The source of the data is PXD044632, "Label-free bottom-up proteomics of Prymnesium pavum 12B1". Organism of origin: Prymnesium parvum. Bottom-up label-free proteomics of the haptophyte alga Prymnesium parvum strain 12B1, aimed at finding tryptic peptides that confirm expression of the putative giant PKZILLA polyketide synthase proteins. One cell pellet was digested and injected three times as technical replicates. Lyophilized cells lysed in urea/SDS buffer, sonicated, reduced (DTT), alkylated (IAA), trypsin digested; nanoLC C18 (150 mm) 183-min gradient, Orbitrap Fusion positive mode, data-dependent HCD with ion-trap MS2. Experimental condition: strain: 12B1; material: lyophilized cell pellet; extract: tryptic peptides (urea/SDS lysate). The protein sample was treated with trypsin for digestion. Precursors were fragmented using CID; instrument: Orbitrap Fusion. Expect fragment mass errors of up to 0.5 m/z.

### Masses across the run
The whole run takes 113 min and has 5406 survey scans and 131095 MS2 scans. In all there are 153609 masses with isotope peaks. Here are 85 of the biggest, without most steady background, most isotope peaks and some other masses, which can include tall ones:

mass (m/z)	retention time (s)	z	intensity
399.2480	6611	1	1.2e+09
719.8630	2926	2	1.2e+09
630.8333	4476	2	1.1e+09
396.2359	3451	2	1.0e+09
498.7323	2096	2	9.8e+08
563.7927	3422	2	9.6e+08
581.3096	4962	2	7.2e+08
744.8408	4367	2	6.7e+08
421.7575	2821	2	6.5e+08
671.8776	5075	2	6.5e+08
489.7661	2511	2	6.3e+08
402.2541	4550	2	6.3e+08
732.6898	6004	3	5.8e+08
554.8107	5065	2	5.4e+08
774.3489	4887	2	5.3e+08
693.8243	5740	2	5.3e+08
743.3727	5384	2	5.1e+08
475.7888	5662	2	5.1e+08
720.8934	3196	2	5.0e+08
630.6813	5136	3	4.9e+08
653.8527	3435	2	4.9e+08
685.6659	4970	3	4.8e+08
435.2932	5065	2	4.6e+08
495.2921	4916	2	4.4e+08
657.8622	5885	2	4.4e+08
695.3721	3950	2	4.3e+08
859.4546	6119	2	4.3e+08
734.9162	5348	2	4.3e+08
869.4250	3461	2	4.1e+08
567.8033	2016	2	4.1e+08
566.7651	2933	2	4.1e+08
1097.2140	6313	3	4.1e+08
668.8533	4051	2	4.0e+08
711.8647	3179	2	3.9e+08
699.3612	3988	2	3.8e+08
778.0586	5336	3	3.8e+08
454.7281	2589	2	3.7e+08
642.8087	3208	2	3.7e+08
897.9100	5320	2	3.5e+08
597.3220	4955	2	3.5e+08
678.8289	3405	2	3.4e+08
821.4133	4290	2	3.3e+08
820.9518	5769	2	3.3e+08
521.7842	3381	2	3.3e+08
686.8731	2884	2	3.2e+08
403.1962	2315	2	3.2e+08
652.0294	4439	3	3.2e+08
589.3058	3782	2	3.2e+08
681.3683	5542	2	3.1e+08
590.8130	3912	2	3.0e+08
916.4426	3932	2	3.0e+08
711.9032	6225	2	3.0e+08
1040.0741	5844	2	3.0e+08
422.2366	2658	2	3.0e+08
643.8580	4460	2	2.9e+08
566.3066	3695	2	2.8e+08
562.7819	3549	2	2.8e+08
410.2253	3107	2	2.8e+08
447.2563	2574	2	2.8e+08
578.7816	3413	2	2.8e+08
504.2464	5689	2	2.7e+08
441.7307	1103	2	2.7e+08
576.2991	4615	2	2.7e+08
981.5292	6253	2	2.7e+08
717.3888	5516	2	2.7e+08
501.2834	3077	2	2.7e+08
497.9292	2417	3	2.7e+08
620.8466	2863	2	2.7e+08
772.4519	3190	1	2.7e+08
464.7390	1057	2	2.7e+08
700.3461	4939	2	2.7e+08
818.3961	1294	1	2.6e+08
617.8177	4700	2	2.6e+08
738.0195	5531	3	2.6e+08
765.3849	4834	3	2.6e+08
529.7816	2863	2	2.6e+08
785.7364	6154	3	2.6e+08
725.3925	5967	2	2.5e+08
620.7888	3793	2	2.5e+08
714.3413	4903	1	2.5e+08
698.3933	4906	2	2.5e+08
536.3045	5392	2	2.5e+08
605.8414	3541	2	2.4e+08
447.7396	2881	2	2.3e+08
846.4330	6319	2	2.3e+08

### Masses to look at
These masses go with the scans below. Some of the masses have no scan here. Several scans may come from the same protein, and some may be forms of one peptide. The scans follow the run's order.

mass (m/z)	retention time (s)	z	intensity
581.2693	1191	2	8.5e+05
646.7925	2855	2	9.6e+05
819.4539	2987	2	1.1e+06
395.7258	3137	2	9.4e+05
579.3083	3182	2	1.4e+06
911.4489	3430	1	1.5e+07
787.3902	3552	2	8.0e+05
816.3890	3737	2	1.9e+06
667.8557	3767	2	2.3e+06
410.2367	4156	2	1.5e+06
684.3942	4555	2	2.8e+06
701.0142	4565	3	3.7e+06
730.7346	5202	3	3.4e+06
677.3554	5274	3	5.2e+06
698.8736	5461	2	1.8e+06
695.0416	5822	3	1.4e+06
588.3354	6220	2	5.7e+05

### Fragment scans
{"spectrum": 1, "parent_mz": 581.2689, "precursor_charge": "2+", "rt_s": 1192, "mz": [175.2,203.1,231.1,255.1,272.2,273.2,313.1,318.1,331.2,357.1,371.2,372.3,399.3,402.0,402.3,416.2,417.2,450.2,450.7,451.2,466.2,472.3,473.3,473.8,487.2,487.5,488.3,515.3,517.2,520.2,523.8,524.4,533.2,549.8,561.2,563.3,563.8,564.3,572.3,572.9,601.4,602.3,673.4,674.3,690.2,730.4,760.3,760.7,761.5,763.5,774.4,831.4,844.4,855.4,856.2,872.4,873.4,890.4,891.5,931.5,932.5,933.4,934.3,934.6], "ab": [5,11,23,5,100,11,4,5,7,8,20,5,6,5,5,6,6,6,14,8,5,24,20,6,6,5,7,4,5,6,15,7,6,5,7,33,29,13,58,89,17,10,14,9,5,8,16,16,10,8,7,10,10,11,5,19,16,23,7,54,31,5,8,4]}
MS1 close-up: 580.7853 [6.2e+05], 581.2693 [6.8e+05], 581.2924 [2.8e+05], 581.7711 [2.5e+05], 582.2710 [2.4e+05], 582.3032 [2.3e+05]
Best match: TESNEETVPR [99%]
Peak assignments: 175.2 y1+, 203.1 a2+, 231.1 b2+, 255.1 y2-NH3+, 272.2 y2+, 318.1 b3+, 371.2 y3+, 372.3 y3+ isotope, 472.3 y4+, 533.2 a5+, 561.2 b5+, 572.3 precursor-H2O++, 601.4 y5+, 690.2 b6+, 730.4 y6+, 774.4 b7-NH3+, 844.4 y7+, 872.4 b8-H2O+, 890.4 b8+, 891.5 b8+ isotope, 931.5 y8+, 932.5 y8+ isotope

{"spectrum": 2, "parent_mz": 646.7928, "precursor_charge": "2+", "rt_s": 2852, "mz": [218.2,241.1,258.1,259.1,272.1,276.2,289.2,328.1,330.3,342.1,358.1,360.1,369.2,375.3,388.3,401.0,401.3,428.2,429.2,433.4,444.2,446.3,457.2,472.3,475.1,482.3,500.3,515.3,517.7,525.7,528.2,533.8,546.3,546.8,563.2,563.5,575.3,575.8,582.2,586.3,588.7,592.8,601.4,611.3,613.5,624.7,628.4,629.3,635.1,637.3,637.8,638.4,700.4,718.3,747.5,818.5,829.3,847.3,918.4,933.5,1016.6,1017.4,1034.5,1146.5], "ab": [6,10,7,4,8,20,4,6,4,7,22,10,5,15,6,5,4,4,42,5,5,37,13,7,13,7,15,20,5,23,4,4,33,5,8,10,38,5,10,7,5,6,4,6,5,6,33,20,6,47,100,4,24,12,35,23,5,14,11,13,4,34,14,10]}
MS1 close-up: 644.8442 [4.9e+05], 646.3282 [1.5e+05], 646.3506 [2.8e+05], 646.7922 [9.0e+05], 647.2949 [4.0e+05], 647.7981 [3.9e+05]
Best match: [+42.0106]-SETDATAEAVEK [99%]
Peak assignments: 241.1 b2-H2O+, 258.1 y2-H2O+, 276.2 y2+, 342.1 b3-H2O+, 360.1 b3+, 375.3 y3+, 428.2 y4-H2O+, 429.2 y4-NH3+, 446.3 y4+, 457.2 b4-H2O+, 475.1 b4+, 517.7 y10++, 528.2 b5-H2O+, 546.3 b5+, 575.3 y5+, 582.2 y11++, 637.8 precursor-H2O++, 700.4 b7-H2O+, 718.3 b7+, 747.5 y7+, 818.5 y8+, 829.3 b8-H2O+, 847.3 b8+, 918.4 b9+, 933.5 y9+, 1016.6 y10-H2O+, 1017.4 b10+, 1034.5 y10+, 1146.5 b11+

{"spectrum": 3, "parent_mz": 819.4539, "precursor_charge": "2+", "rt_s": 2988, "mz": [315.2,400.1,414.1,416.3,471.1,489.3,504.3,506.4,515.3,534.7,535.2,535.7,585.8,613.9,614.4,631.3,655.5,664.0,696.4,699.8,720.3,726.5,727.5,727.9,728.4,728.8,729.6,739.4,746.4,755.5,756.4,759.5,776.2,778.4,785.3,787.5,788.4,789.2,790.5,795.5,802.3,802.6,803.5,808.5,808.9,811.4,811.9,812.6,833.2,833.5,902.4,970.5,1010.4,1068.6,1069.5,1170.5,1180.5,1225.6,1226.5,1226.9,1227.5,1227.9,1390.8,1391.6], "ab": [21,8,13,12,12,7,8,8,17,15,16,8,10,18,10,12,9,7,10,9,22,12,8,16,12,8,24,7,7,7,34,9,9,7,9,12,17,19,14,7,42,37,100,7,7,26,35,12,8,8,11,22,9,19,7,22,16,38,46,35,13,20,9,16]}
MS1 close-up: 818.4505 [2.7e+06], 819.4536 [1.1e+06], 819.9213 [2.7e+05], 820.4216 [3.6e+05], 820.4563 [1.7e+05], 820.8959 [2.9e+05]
Best match: no peptide assigned

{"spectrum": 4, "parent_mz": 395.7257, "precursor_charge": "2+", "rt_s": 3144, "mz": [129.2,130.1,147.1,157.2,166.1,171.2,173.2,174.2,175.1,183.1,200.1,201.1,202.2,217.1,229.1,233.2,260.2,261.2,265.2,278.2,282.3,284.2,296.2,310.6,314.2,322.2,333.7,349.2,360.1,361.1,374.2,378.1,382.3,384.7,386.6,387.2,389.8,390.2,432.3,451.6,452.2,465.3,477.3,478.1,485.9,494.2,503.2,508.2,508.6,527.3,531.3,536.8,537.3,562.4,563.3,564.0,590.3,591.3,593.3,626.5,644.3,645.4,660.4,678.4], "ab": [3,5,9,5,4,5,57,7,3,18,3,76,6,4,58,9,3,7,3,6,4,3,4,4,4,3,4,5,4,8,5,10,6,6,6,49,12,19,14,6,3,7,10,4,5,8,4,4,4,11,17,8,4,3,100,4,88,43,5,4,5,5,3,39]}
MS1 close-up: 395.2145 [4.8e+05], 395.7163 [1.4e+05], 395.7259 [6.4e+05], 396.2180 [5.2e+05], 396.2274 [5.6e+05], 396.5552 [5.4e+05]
Best match: SLLQAMK [80%]
Peak assignments: 130.1 y1-NH3+, 147.1 y1+, 173.2 a2+, 183.1 b2-H2O+, 201.1 b2+, 260.2 y2-H2O+, 261.2 y2-NH3+, 278.2 y2+, 296.2 b3-H2O+, 314.2 b3+, 349.2 y3+, 387.2 precursor-H2O++, 477.3 y4+, 590.3 y5+, 591.3 y5+ isotope, 644.3 b6+

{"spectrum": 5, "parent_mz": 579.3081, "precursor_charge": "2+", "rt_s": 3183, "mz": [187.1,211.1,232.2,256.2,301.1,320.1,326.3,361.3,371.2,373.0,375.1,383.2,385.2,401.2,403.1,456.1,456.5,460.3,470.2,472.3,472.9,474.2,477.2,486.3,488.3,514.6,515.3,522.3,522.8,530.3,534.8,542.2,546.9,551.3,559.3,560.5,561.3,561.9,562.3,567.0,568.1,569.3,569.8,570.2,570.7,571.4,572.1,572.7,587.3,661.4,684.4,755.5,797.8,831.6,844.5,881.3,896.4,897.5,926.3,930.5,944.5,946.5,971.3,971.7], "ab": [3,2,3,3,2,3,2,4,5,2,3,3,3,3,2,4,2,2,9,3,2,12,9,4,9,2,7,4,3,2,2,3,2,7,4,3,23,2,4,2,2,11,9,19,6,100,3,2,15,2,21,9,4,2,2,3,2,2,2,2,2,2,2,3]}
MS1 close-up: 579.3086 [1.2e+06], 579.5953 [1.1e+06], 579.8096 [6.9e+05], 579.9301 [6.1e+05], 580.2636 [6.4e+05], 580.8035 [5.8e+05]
Best match: VSSEAIPLEGR [99%]
Peak assignments: 187.1 b2+, 232.2 y2+, 256.2 b3-H2O+, 361.3 y3+, 385.2 b4-H2O+, 403.1 b4+, 474.2 b5+ or y4+, 477.2 y9-H2O++, 486.3 y9++, 569.3 b6-H2O+, 570.2 precursor-H2O++, 571.4 y5+, 587.3 b6+, 684.4 y6+ or b7+, 755.5 y7+

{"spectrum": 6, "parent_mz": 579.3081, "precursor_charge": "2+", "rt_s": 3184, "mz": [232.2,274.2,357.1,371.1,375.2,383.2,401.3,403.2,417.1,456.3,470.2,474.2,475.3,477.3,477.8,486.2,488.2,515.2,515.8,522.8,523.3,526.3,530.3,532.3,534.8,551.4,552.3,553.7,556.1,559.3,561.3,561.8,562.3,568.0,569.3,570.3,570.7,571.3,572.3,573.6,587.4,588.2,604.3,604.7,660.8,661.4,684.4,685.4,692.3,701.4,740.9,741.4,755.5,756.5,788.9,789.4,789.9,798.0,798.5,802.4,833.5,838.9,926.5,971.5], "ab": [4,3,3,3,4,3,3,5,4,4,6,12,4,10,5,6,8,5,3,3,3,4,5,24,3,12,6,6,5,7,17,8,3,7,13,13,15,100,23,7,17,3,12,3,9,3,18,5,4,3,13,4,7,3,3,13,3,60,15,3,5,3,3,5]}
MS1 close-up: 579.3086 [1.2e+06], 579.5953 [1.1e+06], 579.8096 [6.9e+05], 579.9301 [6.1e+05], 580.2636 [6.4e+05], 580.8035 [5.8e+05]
The same precursor as scan 5 and at about the same time. Shared peaks include scan 5's b4+, b6+, y2+, y5+, y7+ and y9++.
Best match: VSSEAIPLEGR [99%]
Peak assignments: 232.2 y2+, 274.2 b3+, 375.2 a4+, 403.2 b4+, 474.2 y4+ or b5+, 477.3 y9-H2O++, 486.2 y9++, 569.3 b6-H2O+, 571.3 y5+, 572.3 y5+ isotope, 587.4 b6+, 588.2 b6+ isotope, 684.4 y6+ or b7+, 755.5 y7+, 756.5 y7+ isotope, 926.5 b9+, 971.5 y9+

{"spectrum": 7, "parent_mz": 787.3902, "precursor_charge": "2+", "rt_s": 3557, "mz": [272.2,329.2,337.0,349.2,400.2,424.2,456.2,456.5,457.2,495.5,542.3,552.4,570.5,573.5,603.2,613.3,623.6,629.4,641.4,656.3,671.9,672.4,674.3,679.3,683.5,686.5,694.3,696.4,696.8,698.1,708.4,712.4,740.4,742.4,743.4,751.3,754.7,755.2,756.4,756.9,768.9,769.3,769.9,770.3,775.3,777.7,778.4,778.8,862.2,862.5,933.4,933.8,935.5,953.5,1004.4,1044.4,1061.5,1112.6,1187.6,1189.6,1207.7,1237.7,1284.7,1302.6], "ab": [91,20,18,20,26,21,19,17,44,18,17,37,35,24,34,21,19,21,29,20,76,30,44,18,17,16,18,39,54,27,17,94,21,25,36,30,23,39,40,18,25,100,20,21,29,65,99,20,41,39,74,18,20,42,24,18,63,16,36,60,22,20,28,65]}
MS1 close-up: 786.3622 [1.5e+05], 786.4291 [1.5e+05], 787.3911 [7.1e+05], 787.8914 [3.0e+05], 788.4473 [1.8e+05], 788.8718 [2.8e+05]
Best match: ASLLGAGAASTATDDPR [99%]
Peak assignments: 272.2 y2+ or b3+, 424.2 b5-H2O+, 542.3 a7+, 603.2 y5+, 641.4 b8+, 656.3 y6-H2O+, 674.3 y6+, 694.3 b9-H2O+, 708.4 y15++, 712.4 b9+, 775.3 y7+, 778.4 precursor-H2O++, 862.5 y8+, 933.4 y9+, 953.5 b12-H2O+, 1004.4 y10+, 1061.5 y11+, 1187.6 b14+, 1189.6 y13+, 1284.7 b15-H2O+ or y14-H2O+, 1302.6 y14+

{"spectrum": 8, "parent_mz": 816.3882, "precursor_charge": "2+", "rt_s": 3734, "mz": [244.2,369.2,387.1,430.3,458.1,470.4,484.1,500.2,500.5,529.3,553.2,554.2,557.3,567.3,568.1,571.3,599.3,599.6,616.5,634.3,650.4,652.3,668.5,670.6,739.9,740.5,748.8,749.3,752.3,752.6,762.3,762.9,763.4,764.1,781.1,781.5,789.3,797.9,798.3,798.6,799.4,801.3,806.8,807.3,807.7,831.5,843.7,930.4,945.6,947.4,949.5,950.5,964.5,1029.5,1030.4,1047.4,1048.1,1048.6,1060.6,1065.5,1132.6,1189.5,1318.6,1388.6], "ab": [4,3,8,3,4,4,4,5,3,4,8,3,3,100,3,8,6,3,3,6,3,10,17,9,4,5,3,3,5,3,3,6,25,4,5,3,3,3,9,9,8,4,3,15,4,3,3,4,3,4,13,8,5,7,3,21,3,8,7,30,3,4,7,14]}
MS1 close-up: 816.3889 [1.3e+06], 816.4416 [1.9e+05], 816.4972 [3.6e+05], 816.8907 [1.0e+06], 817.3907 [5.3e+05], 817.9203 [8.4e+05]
Best match: LTVEEDNYTPPEPK [99%]
Peak assignments: 244.2 y2+, 470.4 y4+, 567.3 y5+, 650.4 y6-H2O+, 668.5 y6+, 801.3 b7+, 807.3 precursor-H2O++, 831.5 y7+, 945.6 y8+, 947.4 b8-NH3+, 964.5 b8+, 1047.4 b9-H2O+, 1060.6 y9+, 1065.5 b9+, 1189.5 y10+, 1318.6 y11+, 1388.6 b12+

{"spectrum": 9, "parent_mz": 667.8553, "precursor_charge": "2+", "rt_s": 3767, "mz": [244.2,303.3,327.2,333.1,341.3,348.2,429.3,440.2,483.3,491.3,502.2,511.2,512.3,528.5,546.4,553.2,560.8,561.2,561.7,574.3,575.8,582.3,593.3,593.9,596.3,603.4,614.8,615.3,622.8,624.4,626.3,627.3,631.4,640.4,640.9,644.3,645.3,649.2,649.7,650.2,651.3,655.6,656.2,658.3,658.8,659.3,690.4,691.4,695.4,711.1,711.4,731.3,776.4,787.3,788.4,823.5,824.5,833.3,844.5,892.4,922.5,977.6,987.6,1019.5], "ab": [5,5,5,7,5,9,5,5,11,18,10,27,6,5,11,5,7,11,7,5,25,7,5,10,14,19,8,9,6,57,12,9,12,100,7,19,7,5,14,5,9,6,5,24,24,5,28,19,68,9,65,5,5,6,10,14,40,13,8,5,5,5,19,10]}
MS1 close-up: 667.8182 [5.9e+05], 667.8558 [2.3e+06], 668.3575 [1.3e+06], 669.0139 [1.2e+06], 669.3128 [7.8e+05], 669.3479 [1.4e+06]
Best match: LAYYIAPGGANPK [99%]
Peak assignments: 244.2 y2+, 348.2 b3+, 429.3 y4+, 483.3 a4+, 511.2 b4+, 512.3 b4+ isotope, 575.8 y11++, 596.3 a5+, 624.4 b5+, 640.4 y7+, 658.8 precursor-H2O++, 695.4 b6+, 711.4 y8+, 824.5 y9+, 977.6 b10+, 987.6 y10+

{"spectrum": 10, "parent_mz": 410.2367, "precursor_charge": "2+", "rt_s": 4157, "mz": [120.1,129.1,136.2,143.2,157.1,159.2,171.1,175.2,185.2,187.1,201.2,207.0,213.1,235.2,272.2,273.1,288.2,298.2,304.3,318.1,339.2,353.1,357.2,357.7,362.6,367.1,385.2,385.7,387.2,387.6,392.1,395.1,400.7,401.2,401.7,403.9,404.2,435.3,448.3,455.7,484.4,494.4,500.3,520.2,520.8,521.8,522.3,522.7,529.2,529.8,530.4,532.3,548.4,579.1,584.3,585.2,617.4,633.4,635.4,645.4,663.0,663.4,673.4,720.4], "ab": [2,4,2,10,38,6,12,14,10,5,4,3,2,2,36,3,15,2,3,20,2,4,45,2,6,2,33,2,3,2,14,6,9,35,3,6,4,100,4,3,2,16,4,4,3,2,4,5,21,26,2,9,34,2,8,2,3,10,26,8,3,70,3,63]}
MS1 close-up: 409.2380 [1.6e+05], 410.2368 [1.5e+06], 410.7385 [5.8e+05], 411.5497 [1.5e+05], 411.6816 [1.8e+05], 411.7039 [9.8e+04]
Best match: VGDIFLR [95%]
Peak assignments: 120.1 immonium F, 129.1 a2+, 157.1 b2+, 175.2 y1+, 272.2 b3+, 288.2 y2+, 367.1 b4-H2O+, 385.2 b4+, 401.2 precursor-H2O++, 435.3 y3+, 532.3 b5+, 548.4 y4+, 617.4 a6+, 645.4 b6+, 663.4 y5+, 720.4 y6+

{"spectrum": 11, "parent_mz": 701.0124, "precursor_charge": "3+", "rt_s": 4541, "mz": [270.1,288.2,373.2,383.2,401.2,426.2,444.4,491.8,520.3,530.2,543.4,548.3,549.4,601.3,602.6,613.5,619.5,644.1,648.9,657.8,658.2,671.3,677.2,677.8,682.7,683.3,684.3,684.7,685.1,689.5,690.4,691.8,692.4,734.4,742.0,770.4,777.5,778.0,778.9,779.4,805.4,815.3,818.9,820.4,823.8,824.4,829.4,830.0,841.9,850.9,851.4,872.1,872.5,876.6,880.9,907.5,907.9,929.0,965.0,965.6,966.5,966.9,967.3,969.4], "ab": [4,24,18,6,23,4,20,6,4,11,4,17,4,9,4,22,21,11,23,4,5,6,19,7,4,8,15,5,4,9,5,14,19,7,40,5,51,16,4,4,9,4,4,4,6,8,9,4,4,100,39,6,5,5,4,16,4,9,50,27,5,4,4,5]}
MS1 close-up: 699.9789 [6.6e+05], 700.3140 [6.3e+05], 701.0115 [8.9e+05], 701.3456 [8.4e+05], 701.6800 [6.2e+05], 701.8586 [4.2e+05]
Best match: TADIFADAADQGGSHTVVVAR [99%]
Peak assignments: 288.2 b3+, 373.2 a4+, 383.2 b4-H2O+, 401.2 b4+, 444.4 y4+, 491.8 y10++, 520.3 a5+, 530.2 b5-H2O+, 543.4 y5+, 548.3 b5+, 549.4 b5+ isotope, 601.3 b6-H2O+, 613.5 y12++, 644.1 y19+++, 648.9 y13++, 684.3 y14++, 734.4 b7+, 742.0 y15++, 777.5 y16++, 805.4 b8+, 829.4 b17++, 850.9 y17++, 907.5 y18++ or y9-H2O+, 965.0 y19++

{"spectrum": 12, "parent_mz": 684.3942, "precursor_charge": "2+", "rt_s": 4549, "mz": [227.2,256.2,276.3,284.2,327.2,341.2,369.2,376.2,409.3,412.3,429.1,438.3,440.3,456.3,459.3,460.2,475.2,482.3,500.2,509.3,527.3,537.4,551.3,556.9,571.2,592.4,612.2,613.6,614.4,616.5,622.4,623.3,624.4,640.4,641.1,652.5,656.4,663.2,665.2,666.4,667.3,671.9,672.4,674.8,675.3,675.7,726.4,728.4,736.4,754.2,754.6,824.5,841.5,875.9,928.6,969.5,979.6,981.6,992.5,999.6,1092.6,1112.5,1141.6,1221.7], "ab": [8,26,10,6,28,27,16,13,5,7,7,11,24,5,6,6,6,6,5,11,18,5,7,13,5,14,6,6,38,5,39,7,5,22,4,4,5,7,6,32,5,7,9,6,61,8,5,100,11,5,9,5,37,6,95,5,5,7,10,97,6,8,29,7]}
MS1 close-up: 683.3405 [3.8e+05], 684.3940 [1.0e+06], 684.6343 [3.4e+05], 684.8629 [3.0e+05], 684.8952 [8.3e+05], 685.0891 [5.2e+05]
Best match: LAAIASINPQLEK [99%]
Peak assignments: 256.2 b3+, 276.3 y2+, 341.2 a4+, 369.2 b4+, 412.3 a5+, 440.3 b5+, 509.3 b6-H2O+, 527.3 b6+, 556.9 y10++, 592.4 y11++, 614.4 y5+, 622.4 b7-H2O+, 623.3 b7-H2O+ isotope, 640.4 b7+, 675.3 precursor-H2O++, 726.4 a8+, 728.4 y6+, 736.4 b8-H2O+, 754.6 b8+, 824.5 y7-NH3+, 841.5 y7+, 928.6 y8+, 979.6 b10+, 981.6 y9-H2O+, 999.6 y9+, 1092.6 b11+, 1112.5 y10+, 1221.7 b12+

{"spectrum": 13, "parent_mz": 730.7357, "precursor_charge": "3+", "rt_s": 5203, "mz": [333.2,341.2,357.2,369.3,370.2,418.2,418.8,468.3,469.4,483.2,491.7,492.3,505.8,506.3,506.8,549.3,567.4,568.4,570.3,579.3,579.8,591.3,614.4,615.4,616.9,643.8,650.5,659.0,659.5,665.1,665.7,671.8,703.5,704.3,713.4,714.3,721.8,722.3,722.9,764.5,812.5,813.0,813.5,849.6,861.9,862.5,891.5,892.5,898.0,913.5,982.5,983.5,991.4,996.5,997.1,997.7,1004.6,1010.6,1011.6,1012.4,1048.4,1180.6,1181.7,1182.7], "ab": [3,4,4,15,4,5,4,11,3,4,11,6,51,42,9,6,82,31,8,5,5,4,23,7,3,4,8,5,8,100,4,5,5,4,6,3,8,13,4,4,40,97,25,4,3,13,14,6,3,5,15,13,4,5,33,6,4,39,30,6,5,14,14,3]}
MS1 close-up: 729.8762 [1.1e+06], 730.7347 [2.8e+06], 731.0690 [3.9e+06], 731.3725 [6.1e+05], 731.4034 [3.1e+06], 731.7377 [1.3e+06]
Best match: no reliable match

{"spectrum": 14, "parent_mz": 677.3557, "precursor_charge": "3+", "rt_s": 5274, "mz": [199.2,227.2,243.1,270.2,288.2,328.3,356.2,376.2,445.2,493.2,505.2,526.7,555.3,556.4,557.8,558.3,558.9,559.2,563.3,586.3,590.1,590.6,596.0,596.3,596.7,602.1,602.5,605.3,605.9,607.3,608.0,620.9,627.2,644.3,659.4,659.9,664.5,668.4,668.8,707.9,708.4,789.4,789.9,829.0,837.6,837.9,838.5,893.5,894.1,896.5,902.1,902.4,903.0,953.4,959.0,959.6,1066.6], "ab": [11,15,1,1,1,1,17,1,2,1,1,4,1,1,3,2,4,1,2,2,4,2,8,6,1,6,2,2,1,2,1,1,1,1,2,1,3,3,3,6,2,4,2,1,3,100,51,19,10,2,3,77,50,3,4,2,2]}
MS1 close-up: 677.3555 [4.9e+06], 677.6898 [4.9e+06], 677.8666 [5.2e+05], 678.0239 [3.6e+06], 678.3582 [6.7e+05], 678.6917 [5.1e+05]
Best match: IIEPYSNVETAHIATLMK [99%]
Peak assignments: 199.2 a2+, 227.2 b2+, 356.2 b3+, 557.8 y10++, 563.3 y5+, 602.1 y16+++, 659.4 y6-NH3+, 664.5 y12++, 707.9 y13++, 837.9 y15++, 893.5 y16-H2O++, 902.4 y16++, 959.0 y17++

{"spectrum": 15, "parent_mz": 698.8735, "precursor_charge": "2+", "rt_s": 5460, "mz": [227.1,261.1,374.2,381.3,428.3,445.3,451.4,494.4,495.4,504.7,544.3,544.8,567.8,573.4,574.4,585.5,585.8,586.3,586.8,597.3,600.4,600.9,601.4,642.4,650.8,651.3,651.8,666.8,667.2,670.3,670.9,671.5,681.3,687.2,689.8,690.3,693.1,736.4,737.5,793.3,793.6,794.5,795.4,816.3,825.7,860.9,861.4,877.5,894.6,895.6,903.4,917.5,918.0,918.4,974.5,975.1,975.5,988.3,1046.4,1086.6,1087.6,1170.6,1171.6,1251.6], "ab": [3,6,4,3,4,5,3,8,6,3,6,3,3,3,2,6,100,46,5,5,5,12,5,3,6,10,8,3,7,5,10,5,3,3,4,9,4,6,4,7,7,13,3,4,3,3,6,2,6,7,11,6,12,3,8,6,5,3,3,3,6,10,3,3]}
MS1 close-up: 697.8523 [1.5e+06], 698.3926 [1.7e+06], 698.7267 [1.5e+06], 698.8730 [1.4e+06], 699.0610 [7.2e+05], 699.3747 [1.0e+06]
Best match: LLPAVSDYSYLR [90%]
Peak assignments: 227.1 b2+, 451.4 y3+, 494.4 b5+, 585.8 y10++, 816.3 y6+, 903.4 y7+, 1170.6 y10+, 1171.6 y10+ isotope

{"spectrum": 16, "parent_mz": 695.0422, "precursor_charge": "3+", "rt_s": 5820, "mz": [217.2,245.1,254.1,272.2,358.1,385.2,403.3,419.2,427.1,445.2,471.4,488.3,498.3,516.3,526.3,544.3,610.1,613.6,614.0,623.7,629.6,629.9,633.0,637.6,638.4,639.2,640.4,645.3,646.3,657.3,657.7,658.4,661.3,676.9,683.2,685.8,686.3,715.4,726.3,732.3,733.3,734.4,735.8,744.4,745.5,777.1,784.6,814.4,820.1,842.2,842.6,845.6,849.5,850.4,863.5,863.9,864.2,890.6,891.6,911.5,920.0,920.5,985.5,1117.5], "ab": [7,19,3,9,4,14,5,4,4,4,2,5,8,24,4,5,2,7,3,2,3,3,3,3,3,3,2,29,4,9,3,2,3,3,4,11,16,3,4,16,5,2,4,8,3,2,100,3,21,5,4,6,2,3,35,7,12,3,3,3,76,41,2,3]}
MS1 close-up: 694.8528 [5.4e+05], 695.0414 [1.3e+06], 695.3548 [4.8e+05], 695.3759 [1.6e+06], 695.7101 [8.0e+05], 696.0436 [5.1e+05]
Best match: IMLSAPDDVNSLLSGKPGIR [90%]
Peak assignments: 217.2 a2+, 245.1 b2+, 358.1 b3+, 445.2 b4+, 498.3 b5-H2O+, 516.3 b5+, 685.8 b13++, 784.6 y15++, 820.1 y16++, 863.5 y17++, 920.0 y18++, 985.5 y19++

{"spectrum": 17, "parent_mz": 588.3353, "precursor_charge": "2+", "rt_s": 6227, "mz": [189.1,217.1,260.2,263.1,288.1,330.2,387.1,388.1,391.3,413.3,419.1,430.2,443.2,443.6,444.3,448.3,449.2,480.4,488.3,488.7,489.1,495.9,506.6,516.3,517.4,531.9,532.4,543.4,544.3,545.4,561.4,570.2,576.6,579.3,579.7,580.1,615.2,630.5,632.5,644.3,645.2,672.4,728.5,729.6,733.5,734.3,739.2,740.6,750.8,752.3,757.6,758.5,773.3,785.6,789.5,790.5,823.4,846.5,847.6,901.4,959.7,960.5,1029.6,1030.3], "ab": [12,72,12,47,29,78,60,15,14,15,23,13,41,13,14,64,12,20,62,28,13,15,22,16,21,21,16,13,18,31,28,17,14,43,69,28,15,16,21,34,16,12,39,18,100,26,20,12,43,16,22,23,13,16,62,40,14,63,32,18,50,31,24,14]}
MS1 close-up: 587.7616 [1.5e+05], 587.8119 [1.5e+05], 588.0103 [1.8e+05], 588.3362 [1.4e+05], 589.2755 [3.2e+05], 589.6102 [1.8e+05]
Best match: SELITALGMLK [99%]
Peak assignments: 189.1 a2+, 217.1 b2+, 260.2 y2+, 330.2 b3+, 391.3 y3+, 430.2 y4-H2O+, 443.2 b4+, 448.3 y4+, 449.2 y4+ isotope, 480.4 y9++, 516.3 a5+, 544.3 b5+, 561.4 y5+, 579.7 precursor-H2O++, 632.5 y6+, 728.5 b7+, 729.6 b7+ isotope, 733.5 y7+, 785.6 b8+, 846.5 y8+, 847.6 y8+ isotope, 959.7 y9+, 960.5 y9+ isotope, 1029.6 b10+

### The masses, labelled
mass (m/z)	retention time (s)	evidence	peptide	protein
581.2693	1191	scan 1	TESNEETVPR	Tim44-like domain-containing protein (A0AB34IIY7)
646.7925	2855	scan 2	[+42.0106]-SETDATAEAVEK	Rho GDP-dissociation inhibitor (A0AB34J9T0)
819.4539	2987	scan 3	not assigned	-
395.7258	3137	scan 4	SLLQAMK (uncertain)	Uncharacterized protein (A0AB34JFT6), if the peptide is right
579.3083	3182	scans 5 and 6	VSSEAIPLEGR	Uncharacterized protein (A0AB34IFV0)
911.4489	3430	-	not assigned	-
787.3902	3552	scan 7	ASLLGAGAASTATDDPR	Rho GDP-dissociation inhibitor (A0AB34J9T0)
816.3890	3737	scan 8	LTVEEDNYTPPEPK	Rho GDP-dissociation inhibitor (A0AB34J9T0)
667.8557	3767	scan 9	LAYYIAPGGANPK	Uncharacterized protein (A0AB34IFV0)
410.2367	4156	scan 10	VGDIFLR	Uncharacterized protein (A0AB34IFV0)
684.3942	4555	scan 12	LAAIASINPQLEK	Uncharacterized protein (A0AB34JFT6)
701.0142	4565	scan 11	TADIFADAADQGGSHTVVVAR	Uncharacterized protein (A0AB34IFV0)
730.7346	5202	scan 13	not assigned	-
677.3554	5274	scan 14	IIEPYSNVETAHIATLMK	PCI domain-containing protein (A0AB34IPH6)
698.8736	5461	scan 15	LLPAVSDYSYLR	Uncharacterized protein (A0AB34IFV0)
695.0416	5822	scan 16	IMLSAPDDVNSLLSGKPGIR	PCI domain-containing protein (A0AB34IPH6)
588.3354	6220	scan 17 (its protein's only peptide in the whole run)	SELITALGMLK	Calmodulin (A0AB34K9E8) (rests on one peptide)

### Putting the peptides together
- Scans 2, 7 and 8: 3 peptides of Rho GDP-dissociation inhibitor (AB1Y20_002617, A0AB34J9T0). These scans cover residues 2-27 and 48-64 of its 198 residues.
- Scans 5, 6, 9, 10, 11 and 15: 5 peptides of Uncharacterized protein (AB1Y20_014294, A0AB34IFV0). These scans cover residues 277-288, 901-911, 961-967, 976-996 and 1190-1202 of its 1292 residues.
- Scans 14 and 16: 2 peptides of PCI domain-containing protein (AB1Y20_010782, A0AB34IPH6). These scans cover residues 255-274 and 334-351 of its 434 residues.